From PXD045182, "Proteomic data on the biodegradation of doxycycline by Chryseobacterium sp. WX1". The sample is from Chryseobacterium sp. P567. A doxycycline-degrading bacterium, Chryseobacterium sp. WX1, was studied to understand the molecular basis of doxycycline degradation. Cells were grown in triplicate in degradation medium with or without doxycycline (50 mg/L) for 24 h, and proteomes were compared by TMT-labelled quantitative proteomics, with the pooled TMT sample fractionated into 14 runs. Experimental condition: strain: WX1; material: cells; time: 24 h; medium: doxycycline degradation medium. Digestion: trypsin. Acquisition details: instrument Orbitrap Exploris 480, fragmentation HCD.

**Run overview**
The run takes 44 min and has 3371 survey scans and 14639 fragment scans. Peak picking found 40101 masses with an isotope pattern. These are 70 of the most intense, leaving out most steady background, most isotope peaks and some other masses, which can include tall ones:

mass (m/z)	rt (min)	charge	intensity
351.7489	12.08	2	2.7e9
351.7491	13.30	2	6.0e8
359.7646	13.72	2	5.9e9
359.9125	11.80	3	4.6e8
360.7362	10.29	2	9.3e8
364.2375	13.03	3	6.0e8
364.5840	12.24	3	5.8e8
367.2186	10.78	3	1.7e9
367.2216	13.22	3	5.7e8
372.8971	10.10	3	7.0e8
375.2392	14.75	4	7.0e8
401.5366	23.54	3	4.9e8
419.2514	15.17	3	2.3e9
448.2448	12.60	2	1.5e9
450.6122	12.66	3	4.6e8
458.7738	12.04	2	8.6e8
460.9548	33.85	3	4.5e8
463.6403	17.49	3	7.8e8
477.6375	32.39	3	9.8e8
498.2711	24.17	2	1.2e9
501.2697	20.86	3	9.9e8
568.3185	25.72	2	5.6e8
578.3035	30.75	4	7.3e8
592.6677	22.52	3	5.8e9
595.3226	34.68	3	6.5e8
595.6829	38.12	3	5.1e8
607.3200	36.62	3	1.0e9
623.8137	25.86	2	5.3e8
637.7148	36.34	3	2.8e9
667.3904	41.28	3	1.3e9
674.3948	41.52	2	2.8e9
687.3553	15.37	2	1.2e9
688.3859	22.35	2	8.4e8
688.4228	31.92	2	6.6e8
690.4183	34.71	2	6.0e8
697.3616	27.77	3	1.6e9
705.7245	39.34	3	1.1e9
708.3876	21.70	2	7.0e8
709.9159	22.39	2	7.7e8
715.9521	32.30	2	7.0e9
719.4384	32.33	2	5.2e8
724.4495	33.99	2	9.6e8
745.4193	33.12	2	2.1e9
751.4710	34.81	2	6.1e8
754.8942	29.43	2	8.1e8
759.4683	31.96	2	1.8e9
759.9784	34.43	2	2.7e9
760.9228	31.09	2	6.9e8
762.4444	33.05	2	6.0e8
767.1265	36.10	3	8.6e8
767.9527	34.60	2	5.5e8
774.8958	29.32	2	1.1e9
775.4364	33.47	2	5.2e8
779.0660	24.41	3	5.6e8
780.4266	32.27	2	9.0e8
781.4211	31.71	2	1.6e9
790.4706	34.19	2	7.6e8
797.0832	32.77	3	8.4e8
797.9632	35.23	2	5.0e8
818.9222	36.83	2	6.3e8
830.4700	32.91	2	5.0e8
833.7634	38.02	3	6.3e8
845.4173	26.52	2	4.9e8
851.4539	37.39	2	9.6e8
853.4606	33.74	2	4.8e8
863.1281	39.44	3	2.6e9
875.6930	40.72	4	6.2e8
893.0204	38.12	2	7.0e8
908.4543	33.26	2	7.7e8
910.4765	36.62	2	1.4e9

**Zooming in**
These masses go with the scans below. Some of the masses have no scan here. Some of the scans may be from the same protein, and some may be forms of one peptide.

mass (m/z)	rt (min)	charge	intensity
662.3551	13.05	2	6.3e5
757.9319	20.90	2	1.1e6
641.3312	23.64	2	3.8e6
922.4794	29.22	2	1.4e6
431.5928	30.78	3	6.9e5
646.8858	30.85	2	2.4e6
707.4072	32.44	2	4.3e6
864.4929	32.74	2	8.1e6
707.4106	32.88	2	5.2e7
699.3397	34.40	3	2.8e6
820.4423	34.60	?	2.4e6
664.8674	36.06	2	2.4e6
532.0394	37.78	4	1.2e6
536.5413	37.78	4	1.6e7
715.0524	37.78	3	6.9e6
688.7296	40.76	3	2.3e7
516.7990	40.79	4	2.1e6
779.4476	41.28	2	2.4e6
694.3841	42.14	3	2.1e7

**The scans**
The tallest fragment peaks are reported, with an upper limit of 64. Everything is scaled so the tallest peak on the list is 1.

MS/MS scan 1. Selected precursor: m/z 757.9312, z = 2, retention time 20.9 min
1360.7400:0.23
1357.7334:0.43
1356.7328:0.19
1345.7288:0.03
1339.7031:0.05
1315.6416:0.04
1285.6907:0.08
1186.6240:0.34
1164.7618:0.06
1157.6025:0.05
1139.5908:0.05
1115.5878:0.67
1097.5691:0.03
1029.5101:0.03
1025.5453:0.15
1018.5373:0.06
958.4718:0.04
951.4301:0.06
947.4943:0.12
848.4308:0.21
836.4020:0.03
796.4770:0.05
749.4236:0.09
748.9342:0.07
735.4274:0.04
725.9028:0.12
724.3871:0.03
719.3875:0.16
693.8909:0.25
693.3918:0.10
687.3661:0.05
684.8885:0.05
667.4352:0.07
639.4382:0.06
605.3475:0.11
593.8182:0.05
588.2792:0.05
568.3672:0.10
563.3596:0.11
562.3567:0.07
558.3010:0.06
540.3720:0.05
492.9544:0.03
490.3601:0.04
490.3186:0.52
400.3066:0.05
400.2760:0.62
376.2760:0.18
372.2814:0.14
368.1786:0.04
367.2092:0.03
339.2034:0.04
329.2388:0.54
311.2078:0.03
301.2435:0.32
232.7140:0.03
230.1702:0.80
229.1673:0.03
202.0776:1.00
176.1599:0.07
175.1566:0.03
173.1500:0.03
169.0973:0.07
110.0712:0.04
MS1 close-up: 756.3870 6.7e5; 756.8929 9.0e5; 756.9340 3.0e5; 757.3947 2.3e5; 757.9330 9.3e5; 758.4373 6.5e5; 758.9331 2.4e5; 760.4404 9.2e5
Peak labels:
y1 +K(tmt) 376.2760
y3 +GG 490.3186
y4 +D 605.3475
y5 +N 719.3875
y6 +E 848.4308
y7 +V 947.4943
y8 +A 1018.5373
y9 +P 1115.5878
y9^2 558.3010
y10 +A 1186.6240
y10^2 593.8182
b1 +(tmt)-V 329.2388
b2 +A 400.2760
b4 +PA 568.3672
b5 +V 667.4352
b6 +E 796.4770
b8 +ND 1025.5453
b10 +GG 1139.5908
y9-H2O 1097.5691
a1 301.2435
a2 372.2814
a4 540.3720
a5 639.4382
precursor-H2O^2 748.9342
precursor-NH3^2 749.4236
internal AP 169.0973
internal APAV 339.2034
intact tag 230.1702
Hits:
1) (tmt)-VAPAVENDGGK(tmt)	very strong
Source protein: NifU family protein (EU348_05985, A0A411DK67, Chryseobacterium indologenes)

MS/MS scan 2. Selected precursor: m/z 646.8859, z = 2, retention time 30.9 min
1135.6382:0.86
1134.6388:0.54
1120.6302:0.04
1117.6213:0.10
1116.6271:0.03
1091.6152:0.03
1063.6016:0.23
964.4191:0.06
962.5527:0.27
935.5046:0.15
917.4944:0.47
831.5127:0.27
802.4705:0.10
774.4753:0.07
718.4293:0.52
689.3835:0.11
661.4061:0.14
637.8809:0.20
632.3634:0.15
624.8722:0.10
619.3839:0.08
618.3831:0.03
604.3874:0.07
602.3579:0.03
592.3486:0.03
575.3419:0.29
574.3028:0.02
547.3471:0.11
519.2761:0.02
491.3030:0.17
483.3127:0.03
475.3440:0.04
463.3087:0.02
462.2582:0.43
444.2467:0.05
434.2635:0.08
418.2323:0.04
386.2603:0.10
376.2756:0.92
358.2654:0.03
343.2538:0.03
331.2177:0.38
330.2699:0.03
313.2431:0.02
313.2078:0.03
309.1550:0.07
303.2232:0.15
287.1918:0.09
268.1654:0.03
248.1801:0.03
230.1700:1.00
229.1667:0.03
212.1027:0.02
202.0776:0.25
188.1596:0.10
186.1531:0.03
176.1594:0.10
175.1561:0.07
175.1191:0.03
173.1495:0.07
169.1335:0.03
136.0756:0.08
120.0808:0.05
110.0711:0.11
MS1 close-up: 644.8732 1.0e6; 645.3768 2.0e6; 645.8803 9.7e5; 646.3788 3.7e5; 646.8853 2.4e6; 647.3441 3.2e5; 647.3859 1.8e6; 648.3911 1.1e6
Peak labels:
y1 +K(tmt) 376.2756
y2 +D 491.3030
y3 +L 604.3874
y4 +G 661.4061
y5 +G 718.4293
y6 +L 831.5127
y7 +M 962.5527
b1 +(tmt)-T 331.2177
b2 +M 462.2582
b3 +L 575.3419
b4 +G 632.3634
b5 +G 689.3835
b6 +L 802.4705
b7 +D 917.4944
y1-H2O 358.2654
b2-H2O 444.2467
a1 303.2232
a2 434.2635
a3 547.3471
a6 774.4753
precursor-H2O^2 637.8809
intact tag 230.1700
Hits:
1) (tmt)-TMLGGLDK(tmt)	very strong
Source protein: Bacteroides conjugative transposon TraM protein (SAMN05421785_11283, A0A1N7QJ96, Chryseobacterium gambrini)

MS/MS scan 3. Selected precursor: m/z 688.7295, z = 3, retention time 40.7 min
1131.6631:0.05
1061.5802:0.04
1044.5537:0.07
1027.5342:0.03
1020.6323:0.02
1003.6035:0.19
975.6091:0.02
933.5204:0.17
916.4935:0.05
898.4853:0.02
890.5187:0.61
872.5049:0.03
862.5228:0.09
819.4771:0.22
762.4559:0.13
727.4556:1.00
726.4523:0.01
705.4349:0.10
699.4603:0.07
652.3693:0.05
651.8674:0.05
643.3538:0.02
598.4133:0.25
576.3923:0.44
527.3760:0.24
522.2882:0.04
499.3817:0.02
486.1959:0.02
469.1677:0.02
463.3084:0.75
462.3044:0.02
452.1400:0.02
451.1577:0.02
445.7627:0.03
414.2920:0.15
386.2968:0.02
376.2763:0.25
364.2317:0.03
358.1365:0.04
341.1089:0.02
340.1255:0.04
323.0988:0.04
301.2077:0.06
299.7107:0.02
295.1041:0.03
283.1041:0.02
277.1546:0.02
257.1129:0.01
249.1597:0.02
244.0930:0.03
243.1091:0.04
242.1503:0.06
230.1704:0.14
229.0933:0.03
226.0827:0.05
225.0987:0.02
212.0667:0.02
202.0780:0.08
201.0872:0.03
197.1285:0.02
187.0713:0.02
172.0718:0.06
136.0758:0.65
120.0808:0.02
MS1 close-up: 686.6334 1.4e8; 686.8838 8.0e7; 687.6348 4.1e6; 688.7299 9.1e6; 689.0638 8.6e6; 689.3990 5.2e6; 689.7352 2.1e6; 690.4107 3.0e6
Peak labels:
y1 +K(tmt) 376.2763
y2 +S 463.3084
y3 +I 576.3923
y4 +E 705.4349
y5 +G 762.4559
y6 +G 819.4771
y7 +N 933.5204
y8 +Q 1061.5802
b1 +(tmt)-A 301.2077
b2 +L 414.2920
b3 +I 527.3760
b4 +A 598.4133
b5 +E 727.4556
b6 +Y 890.5187
b7 +L 1003.6035
b8 +Q 1131.6631
y7-NH3 916.4935
y8-NH3 1044.5537
y8-H2O^2 522.2882
b6-H2O 872.5049
a2 386.2968
a3 499.3817
a5 699.4603
a6 862.5228
a7 975.6091
internal NG 172.0718
internal GE 187.0713
internal AE 201.0872
internal GGE-H2O 226.0827
internal NGG 229.0933
internal LQ 242.1503
internal QN 243.1091
internal GGE 244.0930
internal YL-CO 249.1597
internal YL 277.1546
internal NGGE 358.1365
Imm-Y 136.0758
intact tag 230.1704
Hits:
1) (tmt)-ALIAEYLQNGGEISK(tmt)	very strong
Source protein: NifU family protein (EU348_05985, A0A411DK67, Chryseobacterium indologenes)

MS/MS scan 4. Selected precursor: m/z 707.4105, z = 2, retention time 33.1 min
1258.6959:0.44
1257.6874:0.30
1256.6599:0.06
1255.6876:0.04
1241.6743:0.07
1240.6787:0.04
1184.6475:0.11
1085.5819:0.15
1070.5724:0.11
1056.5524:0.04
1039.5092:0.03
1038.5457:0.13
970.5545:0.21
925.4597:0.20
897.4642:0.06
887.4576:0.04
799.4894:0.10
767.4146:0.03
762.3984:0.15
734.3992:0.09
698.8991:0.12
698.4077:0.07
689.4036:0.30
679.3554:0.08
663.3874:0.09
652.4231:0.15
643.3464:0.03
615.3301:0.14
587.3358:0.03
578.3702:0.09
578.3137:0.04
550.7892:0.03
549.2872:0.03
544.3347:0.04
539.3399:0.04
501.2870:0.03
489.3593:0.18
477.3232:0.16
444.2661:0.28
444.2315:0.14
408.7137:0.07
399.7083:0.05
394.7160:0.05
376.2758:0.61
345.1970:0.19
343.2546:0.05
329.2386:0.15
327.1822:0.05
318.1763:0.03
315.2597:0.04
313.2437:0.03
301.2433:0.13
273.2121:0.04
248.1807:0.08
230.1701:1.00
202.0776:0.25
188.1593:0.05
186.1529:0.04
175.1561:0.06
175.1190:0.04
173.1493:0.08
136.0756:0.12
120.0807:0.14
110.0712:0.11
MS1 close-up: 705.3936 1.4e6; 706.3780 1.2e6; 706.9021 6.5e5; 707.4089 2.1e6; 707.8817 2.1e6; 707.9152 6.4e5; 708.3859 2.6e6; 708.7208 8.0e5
Peak labels:
y1 +K(tmt) 376.2758
y2 +L 489.3593
y3 +Y 652.4231
y4 +F 799.4894
y6 +GN 970.5545
y7 +D 1085.5819
b1 +(tmt)-V 329.2386
b2 +D 444.2661
b3 +G 501.2870
b4 +N 615.3301
b5 +F 762.3984
b6 +Y 925.4597
b7 +L 1038.5457
a1 301.2433
a4 587.3358
a5 734.3992
a6 897.4642
precursor-H2O^2 698.4077
precursor-NH3^2 698.8991
Imm-F 120.0807
Imm-Y 136.0756
intact tag 230.1701
Hits:
1) (tmt)-VDGNFYLK(tmt)	very strong
Source protein: Decarboxylase (EU348_10550, A0A411DMT8, Chryseobacterium indologenes)

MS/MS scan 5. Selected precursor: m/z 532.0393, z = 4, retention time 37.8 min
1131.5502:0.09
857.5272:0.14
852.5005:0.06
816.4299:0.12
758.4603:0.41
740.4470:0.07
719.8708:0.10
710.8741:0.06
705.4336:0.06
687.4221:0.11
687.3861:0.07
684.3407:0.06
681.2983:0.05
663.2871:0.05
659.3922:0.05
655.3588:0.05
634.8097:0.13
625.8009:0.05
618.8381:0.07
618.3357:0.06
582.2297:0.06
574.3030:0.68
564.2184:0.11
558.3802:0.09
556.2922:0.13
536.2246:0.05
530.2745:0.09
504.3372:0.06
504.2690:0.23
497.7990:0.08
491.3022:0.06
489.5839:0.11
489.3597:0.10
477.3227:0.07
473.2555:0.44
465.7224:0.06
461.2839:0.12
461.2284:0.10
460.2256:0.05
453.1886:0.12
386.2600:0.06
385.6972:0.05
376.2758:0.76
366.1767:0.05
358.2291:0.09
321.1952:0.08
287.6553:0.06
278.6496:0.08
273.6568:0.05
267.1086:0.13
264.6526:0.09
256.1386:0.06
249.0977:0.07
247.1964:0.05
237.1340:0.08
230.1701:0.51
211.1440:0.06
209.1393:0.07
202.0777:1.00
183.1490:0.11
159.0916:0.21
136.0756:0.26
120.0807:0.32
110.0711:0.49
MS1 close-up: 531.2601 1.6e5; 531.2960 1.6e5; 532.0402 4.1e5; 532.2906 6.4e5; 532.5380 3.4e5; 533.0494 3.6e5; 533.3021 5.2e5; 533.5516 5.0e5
Peak labels:
y1 +K(tmt) 376.2758
y2 +L 489.3597
y3 +S(-h2o) 558.3802
y4 +E 687.4221
y5 +A 758.4603
y6 +V 857.5272
y7^2 +H 497.7990
y9^2 +WE 655.3588
b1 +(tmt)-Q 358.2291
b2 +D 473.2555
b3 +T 574.3030
b4 +I 687.3861
b5 +E 816.4299
b7 +WE 1131.5502
b8^2 +H 634.8097
b9^2 +V 684.3407
y5-H2O 740.4470
y10-H2O^2 710.8741
b3-H2O 556.2922
b8-H2O^2 625.8009
a4 659.3922
internal HV-CO 209.1393
internal HV 237.1340
internal EH-H2O 249.0977
internal EH 267.1086
internal EHV 366.1767
internal WEH 453.1886
internal EWEH 582.2297
Imm-H 110.0711
Imm-W 159.0916
intact tag 230.1701
Hits:
1) (tmt)-QDTIEWEHVAES(-h2o)LK(tmt)	moderate
2) (tmt)-QDTIEWEHVAE(-h2o)SLK(tmt)	very weak
Source protein: NifU family protein (EU348_05985, A0A411DK67, Chryseobacterium indologenes)

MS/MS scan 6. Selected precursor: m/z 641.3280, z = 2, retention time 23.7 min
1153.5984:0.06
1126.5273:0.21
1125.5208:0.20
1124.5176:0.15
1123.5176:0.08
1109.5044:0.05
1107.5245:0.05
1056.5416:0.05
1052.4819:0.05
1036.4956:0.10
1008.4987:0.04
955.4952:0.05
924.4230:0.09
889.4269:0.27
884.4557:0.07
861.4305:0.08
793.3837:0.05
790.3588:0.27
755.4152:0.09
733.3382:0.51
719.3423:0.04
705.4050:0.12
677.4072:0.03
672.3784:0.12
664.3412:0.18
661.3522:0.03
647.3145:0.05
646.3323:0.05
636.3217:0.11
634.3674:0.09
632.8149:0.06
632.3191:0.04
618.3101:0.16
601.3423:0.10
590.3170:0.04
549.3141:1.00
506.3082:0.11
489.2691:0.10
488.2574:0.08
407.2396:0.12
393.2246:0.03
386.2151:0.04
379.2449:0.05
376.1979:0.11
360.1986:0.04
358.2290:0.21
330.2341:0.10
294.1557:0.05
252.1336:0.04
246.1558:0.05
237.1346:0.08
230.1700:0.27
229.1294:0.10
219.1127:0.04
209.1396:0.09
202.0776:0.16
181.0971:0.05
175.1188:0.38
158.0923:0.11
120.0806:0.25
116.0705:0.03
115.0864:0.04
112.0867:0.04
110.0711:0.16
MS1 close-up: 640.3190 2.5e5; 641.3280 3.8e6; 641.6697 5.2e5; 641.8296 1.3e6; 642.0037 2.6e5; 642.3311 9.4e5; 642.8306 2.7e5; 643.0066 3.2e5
Peak labels:
y1 +R 175.1188
y2 +A 246.1558
y3 +F 393.2246
y5 +GV 549.3141
y6 +N(deam) 664.3412
y7 +Q(deam) 793.3837
y8 +M 924.4230
b1 +(tmt)-Q 358.2290
b2 +M 489.2691
b3 +Q(deam) 618.3101
b4 +N(deam) 733.3382
b5 +G 790.3588
b6 +V 889.4269
b7 +F 1036.4956
b8 +A 1107.5245
y1-NH3 158.0923
y2-NH3 229.1294
y3-NH3 376.1979
y6-NH3 647.3145
a1 330.2341
a3 590.3170
a6 861.4305
a7 1008.4987
precursor-H2O^2 632.3191
precursor-NH3^2 632.8149
internal FA 219.1127
Imm-R-NH3 112.0867
Imm-F 120.0806
intact tag 230.1700
Hits:
1) (tmt)-QMQ(deam)N(deam)GVFAR	very strong
Source protein: Aspartate carbamoyltransferase (pyrB, A0AAD0YT14, Chryseobacterium indologenes)

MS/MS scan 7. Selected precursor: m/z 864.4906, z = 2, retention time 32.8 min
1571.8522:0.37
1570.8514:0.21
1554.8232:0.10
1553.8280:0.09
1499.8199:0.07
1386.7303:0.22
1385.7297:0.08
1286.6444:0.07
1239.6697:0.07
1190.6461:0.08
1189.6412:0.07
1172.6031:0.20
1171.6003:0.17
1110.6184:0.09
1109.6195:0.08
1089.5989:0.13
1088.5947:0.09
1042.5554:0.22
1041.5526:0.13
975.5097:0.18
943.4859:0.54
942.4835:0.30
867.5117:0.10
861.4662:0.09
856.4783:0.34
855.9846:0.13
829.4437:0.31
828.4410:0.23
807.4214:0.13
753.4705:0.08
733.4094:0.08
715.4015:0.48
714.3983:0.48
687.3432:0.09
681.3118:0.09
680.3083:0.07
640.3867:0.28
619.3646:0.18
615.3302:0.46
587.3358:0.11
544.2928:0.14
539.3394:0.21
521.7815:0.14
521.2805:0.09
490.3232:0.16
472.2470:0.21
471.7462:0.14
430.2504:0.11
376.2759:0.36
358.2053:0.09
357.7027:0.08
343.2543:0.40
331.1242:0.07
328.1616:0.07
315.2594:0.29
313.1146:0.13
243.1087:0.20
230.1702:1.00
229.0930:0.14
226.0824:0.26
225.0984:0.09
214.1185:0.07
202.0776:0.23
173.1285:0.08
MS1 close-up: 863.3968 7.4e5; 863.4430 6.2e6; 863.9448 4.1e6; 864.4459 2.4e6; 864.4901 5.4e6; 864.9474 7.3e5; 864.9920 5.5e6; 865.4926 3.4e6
Peak labels:
y1 +K(tmt) 376.2759
y2 +Y 539.3394
y3 +T 640.3867
y4 +I 753.4705
y5 +N 867.5117
y7 +NQ 1109.6195
y9 +FE 1385.7297
b1 +(tmt)-I 343.2543
b2 +F 490.3232
b3 +E 619.3646
b4 +N 733.4094
b5 +Q 861.4662
b6 +N 975.5097
b7 +I 1088.5947
b8 +T 1189.6412
b4-H2O 715.4015
a1 315.2594
precursor-NH3^2 855.9846
intact tag 230.1702
y7 isotope 1110.6184
b8 isotope 1190.6461
Hits:
1) (tmt)-IFENQNITYK(tmt)	very strong
Source protein: Uncharacterized protein (EU348_06395, A0A411DKH6, Chryseobacterium indologenes)

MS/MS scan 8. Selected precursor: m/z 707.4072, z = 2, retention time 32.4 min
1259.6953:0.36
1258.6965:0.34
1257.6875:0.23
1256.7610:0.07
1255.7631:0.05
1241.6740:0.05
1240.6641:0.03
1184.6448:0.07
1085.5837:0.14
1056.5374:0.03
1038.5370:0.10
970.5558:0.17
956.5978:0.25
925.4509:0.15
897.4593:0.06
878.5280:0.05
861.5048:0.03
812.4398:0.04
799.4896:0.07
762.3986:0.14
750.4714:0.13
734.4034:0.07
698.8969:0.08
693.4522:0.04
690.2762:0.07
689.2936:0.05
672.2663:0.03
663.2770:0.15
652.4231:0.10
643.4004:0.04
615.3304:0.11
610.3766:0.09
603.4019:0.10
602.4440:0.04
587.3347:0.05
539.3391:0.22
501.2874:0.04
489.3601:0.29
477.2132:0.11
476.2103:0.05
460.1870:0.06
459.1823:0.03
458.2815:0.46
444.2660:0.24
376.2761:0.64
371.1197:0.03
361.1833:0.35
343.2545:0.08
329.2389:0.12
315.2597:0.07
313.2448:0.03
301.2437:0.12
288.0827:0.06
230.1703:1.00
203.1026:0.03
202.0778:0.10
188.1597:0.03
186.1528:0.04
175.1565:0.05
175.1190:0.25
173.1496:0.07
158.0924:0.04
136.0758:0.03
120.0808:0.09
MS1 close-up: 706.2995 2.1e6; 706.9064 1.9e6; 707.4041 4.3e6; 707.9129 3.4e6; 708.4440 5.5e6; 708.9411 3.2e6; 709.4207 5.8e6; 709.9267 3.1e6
The same precursor as scan 4. The peaks in common include that scan's b5, b7, y1, y2, y3, y4, y6 and y7.
Peak labels:
y1 +K(tmt) 376.2761
y2 +L 489.3601
y3 +Y 652.4231
y4 +F 799.4896
y6 +GN 970.5558
y7 +D 1085.5837
b1 +(tmt)-V 329.2389
b2 +D 444.2660
b3 +G 501.2874
b4 +N 615.3304
b5 +F 762.3986
b7 +YL 1038.5370
a1 301.2437
a4 587.3347
a5 734.4034
precursor-NH3^2 698.8969
Imm-F 120.0808
Imm-Y 136.0758
intact tag 230.1703
Hits:
1) (tmt)-VDGNFYLK(tmt)	very strong
Source protein: Decarboxylase (EU348_10550, A0A411DMT8, Chryseobacterium indologenes)

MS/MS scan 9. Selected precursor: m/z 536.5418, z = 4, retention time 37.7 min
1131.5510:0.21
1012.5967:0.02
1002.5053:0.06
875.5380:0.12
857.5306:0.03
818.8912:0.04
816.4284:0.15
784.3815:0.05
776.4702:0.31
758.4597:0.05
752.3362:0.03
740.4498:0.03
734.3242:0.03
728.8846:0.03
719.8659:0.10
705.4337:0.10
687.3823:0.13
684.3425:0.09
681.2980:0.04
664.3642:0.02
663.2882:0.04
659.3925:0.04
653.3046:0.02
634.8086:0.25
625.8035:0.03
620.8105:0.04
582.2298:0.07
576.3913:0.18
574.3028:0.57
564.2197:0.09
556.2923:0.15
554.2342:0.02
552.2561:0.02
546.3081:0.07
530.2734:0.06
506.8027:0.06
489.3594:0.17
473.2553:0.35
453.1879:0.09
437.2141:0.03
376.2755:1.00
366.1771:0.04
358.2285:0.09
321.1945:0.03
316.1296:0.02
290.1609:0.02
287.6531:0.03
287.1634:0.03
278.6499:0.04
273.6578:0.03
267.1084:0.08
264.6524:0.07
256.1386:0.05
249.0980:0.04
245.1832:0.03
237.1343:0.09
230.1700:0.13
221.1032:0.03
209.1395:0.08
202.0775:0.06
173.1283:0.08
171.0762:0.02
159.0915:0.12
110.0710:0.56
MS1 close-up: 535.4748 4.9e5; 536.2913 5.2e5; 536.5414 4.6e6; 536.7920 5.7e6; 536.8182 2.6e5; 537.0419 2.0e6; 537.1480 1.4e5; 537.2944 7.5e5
Peak labels:
y1 +K(tmt) 376.2755
y2 +L 489.3594
y2^2 245.1832
y3 +S 576.3913
y4 +E 705.4337
y5 +A 776.4702
y6 +V 875.5380
y7 +H 1012.5967
y7^2 506.8027
y9^2 +WE 664.3642
y10^2 +E 728.8846
b1 +(tmt)-Q 358.2285
b2 +D 473.2553
b3 +T 574.3028
b4 +I 687.3823
b5 +E 816.4284
b6 +W 1002.5053
b7 +E 1131.5510
b8^2 +H 634.8086
b9^2 +V 684.3425
b10^2 +A 719.8659
b11^2 +E 784.3815
y5-H2O 758.4597
y6-H2O 857.5306
b3-H2O 556.2923
b8-H2O^2 625.8035
b12-H2O^2 818.8912
a3 546.3081
a4 659.3925
internal HV-CO 209.1395
internal HV 237.1343
internal EH-H2O 249.0980
internal EH 267.1084
internal EW 316.1296
internal EHV 366.1771
internal EHVA 437.2141
internal WEH 453.1879
internal WEHV 552.2561
internal EWEH 582.2298
Imm-H 110.0710
Imm-W 159.0915
intact tag 230.1700
Hits:
1) (tmt)-QDTIEWEHVAESLK(tmt)	very strong
Source protein: NifU family protein (EU348_05985, A0A411DK67, Chryseobacterium indologenes)

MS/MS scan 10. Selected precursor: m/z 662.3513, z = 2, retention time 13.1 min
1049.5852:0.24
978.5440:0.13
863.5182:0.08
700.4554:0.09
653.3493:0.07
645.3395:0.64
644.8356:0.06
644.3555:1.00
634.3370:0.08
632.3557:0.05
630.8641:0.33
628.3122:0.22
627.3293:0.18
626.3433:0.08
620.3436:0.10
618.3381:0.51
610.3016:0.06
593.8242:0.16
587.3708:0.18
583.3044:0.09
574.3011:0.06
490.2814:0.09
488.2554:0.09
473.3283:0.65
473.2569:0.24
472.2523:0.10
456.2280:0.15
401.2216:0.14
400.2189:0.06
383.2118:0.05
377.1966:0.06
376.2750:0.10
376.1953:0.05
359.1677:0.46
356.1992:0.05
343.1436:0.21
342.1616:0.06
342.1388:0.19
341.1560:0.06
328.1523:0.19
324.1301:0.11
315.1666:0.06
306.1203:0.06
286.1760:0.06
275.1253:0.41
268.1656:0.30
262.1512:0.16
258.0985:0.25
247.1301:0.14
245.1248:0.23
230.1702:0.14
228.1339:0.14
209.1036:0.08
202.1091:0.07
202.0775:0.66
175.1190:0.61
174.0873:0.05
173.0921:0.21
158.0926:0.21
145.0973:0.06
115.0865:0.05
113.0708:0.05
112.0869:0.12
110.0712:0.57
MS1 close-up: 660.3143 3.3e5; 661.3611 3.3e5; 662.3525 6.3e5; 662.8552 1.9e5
Peak labels:
y1 +K(tmt) 376.2750
y2 +P 473.3283
y3 +N 587.3708
y4 +L 700.4554
y5 +Y 863.5182
y6 +D 978.5440
y7 +A 1049.5852
y8^2 +H 593.8242
b2 +HH 275.1253
b3-H2O 328.1523
a2 247.1301
precursor-H2O^2 653.3493
internal HAD 324.1301
Imm-H 110.0712
intact tag 230.1702
Hits:
1) HHADYLNPK(tmt)	very strong
Source protein: Decarboxylase (EU348_10550, A0A411DMT8, Chryseobacterium indologenes)

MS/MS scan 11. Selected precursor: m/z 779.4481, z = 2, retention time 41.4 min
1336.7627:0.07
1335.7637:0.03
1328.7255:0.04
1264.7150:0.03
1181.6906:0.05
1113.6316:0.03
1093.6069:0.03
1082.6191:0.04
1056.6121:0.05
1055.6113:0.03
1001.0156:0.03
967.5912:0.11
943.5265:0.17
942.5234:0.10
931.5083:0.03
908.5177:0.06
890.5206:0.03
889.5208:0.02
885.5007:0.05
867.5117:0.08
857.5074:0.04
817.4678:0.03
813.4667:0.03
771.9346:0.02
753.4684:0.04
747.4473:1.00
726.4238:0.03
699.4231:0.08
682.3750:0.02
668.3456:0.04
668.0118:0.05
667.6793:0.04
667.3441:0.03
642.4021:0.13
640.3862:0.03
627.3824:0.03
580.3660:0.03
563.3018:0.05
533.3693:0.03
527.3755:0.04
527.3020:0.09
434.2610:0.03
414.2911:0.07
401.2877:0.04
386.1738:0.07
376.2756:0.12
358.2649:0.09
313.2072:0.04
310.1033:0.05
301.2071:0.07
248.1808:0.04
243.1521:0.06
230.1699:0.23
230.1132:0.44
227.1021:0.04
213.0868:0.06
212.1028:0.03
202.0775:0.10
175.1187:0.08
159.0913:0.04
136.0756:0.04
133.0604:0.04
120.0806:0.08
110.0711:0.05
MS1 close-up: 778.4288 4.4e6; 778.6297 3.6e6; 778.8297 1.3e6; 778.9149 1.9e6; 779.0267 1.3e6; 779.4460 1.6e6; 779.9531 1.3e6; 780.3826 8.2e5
Peak labels:
y1 +R 175.1187
y3 +IL 401.2877
y5 +PE 627.3824
y8 +LLN 967.5912
y9 +D 1082.6191
y10 +V 1181.6906
b5 817.4678
b6 +N 931.5083
b3-CH4SO 527.3020
b4-CH4SO 640.3862
b5-CH4SO 753.4684
b6-CH4SO 867.5117
b8-CH4SO 1093.6069
a3 563.3018
precursor-CH4SO^2 747.4473
intact tag 230.1699
Hits:
1) (tmt)-M(ox)VDLLNPEILR	strong
Source protein: Adenylosuccinate synthetase (purA, A0A411DQU9, Chryseobacterium indologenes)

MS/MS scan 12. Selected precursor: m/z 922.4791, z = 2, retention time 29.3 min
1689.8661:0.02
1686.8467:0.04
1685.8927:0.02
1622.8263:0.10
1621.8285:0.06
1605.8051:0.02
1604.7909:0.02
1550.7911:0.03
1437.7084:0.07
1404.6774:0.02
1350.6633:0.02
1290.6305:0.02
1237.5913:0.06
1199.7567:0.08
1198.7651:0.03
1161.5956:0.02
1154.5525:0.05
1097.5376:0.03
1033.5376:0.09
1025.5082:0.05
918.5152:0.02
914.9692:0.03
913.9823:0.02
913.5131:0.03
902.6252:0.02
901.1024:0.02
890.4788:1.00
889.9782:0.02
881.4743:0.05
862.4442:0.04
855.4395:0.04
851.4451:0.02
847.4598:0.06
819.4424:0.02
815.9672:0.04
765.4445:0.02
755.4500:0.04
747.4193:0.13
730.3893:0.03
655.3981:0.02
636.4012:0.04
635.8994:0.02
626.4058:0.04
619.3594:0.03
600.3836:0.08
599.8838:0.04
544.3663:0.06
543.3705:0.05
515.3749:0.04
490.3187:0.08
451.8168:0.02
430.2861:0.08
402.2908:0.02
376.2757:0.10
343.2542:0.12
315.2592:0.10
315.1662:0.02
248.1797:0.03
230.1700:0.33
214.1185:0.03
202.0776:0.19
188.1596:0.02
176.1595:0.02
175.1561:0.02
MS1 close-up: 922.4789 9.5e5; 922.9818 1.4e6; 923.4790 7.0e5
Peak labels:
y1 +K(tmt) 376.2757
y2 +N 490.3187
y3 +E 619.3594
y4 +Q 747.4193
y5 +D 862.4442
y6 +Y 1025.5082
y7 +E 1154.5525
b1 +(tmt)-I 343.2542
b2 +S 430.2861
b3 +L 543.3705
b5 +M(ox)E 819.4424
b7 +YD 1097.5376
y4-NH3 730.3893
y8-CH4SO 1237.5913
y10-CH4SO 1437.7084
b4-CH4SO 626.4058
b5-CH4SO 755.4500
b6-CH4SO 918.5152
b7-CH4SO 1033.5376
b8-CH4SO 1161.5956
b10-CH4SO 1404.6774
a1 315.2592
a2 402.2908
a3 515.3749
precursor-CH4SO^2 890.4788
intact tag 230.1700
Hits:
1) (tmt)-ISLM(ox)EYDQENK(tmt)	very strong
Source protein: NifU family protein (EU348_05985, A0A411DK67, Chryseobacterium indologenes)

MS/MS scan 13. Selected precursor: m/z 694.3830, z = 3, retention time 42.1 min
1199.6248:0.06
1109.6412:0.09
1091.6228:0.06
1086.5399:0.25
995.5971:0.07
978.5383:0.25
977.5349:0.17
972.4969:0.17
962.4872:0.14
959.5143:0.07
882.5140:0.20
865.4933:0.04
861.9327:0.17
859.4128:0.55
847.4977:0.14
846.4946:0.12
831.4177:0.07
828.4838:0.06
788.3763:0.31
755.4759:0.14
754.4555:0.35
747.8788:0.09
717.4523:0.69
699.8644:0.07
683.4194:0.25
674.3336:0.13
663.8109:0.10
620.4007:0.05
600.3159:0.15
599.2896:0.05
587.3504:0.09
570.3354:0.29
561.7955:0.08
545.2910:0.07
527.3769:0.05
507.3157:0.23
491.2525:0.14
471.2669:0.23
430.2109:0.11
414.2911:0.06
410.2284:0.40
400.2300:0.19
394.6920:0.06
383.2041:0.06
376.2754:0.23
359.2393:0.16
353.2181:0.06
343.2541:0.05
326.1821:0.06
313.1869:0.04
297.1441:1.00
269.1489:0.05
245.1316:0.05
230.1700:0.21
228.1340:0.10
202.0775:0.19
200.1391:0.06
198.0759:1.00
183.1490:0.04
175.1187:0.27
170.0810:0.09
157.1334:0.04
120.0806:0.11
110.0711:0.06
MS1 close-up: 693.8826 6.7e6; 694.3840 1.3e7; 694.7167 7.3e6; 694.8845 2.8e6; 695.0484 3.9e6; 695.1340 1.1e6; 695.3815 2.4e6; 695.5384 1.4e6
Peak labels:
y1 +R 175.1187
y4 +GPA 400.2300
y5 +A 471.2669
y6 +V 570.3354
y7 +I 683.4194
y8 +A 754.4555
y9 +Q 882.5140
y10 +L 995.5971
y11 +N 1109.6412
b2 +(tmt)-EW 545.2910
b3 +E 674.3336
b4 +N 788.3763
b5 +A 859.4128
b6 +L 972.4969
b7 +N 1086.5399
b8 +L 1199.6248
y3-NH3 326.1821
y4-NH3 383.2041
y9-NH3 865.4933
a5 831.4177
internal VAG 228.1340
internal LQA 313.1869
intact tag 230.1700
Hits:
1) (tmt)-EWENALNLQAIVAGPAR	very strong
Source protein: Uncharacterized protein (EU348_06395, A0A411DKH6, Chryseobacterium indologenes)

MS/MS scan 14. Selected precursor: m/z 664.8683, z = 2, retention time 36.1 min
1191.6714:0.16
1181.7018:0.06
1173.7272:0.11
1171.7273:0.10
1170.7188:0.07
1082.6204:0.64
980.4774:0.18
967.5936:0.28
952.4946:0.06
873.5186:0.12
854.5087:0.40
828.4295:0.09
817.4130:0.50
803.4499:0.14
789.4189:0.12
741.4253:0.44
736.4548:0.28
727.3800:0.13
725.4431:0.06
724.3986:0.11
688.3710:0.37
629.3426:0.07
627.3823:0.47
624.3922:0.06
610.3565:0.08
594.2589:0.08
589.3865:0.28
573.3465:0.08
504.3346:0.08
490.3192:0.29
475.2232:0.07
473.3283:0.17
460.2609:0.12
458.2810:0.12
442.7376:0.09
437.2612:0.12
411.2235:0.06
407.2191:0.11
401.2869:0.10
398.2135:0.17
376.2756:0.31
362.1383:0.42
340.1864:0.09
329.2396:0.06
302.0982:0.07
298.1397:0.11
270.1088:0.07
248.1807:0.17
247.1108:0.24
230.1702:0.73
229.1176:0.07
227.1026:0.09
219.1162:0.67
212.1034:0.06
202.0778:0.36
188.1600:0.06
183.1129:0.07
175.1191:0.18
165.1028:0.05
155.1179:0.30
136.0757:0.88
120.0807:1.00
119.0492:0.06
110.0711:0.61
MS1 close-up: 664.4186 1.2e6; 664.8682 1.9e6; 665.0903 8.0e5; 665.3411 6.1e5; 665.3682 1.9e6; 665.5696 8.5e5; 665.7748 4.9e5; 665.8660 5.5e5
Against scan 11, the neutral mass is about 229.16 Da lighter. The peaks in common include that scan's y1, y3, y5, y8 and y9.
Peak labels:
y1 +R 175.1191
y3 +IL 401.2869
y5 +PE 627.3823
y6 +N 741.4253
y7 +L 854.5087
y8 +L 967.5936
y9 +D 1082.6204
b2 +M(ox)V 247.1108
b3 +D 362.1383
b4 +L 475.2232
y5-NH3 610.3565
y6-NH3 724.3986
b2-CH4SO 183.1129
b3-CH4SO 298.1397
b4-CH4SO 411.2235
a2 219.1162
internal PEI 340.1864
Hits:
1) M(ox)VDLLNPEILR	very strong
Source protein: Adenylosuccinate synthetase (purA, A0A411DQU9, Chryseobacterium indologenes)

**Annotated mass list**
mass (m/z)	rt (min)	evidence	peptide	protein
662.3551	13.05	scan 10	HHADYLNPK(tmt)	Decarboxylase (A0A411DMT8)
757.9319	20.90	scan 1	(tmt)-VAPAVENDGGK(tmt)	NifU family protein (A0A411DK67)
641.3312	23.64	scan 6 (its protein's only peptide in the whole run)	(tmt)-QMQ(deam)N(deam)GVFAR	pyrB (rests on one peptide)
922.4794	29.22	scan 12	(tmt)-ISLM(ox)EYDQENK(tmt)	NifU family protein (A0A411DK67)
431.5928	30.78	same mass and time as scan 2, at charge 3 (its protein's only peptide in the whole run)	(tmt)-TMLGGLDK(tmt)	Bacteroides conjugative transposon TraM protein (A0A1N7QJ96) (rests on one peptide)
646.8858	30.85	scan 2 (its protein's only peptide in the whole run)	(tmt)-TMLGGLDK(tmt)	Bacteroides conjugative transposon TraM protein (A0A1N7QJ96) (rests on one peptide)
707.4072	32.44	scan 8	(tmt)-VDGNFYLK(tmt)	Decarboxylase (A0A411DMT8)
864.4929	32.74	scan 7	(tmt)-IFENQNITYK(tmt)	Uncharacterized protein (A0A411DKH6)
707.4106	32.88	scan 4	(tmt)-VDGNFYLK(tmt)	Decarboxylase (A0A411DMT8)
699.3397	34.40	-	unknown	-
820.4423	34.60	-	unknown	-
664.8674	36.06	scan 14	M(ox)VDLLNPEILR	purA
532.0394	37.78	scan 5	(tmt)-QDTIEWEHVAES(-h2o)LK(tmt) (site uncertain)	NifU family protein (A0A411DK67)
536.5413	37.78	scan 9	(tmt)-QDTIEWEHVAESLK(tmt)	NifU family protein (A0A411DK67)
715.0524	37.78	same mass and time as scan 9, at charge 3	(tmt)-QDTIEWEHVAESLK(tmt)	NifU family protein (A0A411DK67)
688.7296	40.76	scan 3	(tmt)-ALIAEYLQNGGEISK(tmt)	NifU family protein (A0A411DK67)
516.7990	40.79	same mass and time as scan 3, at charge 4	(tmt)-ALIAEYLQNGGEISK(tmt)	NifU family protein (A0A411DK67)
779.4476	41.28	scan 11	(tmt)-M(ox)VDLLNPEILR	purA
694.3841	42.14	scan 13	(tmt)-EWENALNLQAIVAGPAR	Uncharacterized protein (A0A411DKH6)

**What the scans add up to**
- Scans 1, 3, 5, 9 and 12: 4 peptides of NifU family protein (EU348_05985, A0A411DK67, Chryseobacterium indologenes). These scans cover residues 66-79, 180-194 and 227-248 of its 292 residues.
- Scans 4, 8 and 10: 2 peptides of Decarboxylase (EU348_10550, A0A411DMT8, Chryseobacterium indologenes). These scans cover residues 352-360 and 470-477 of its 508 residues.
- Scans 7 and 13: 2 peptides of Uncharacterized protein (EU348_06395, A0A411DKH6, Chryseobacterium indologenes). These scans cover residues 179-188 and 319-335 of its 477 residues.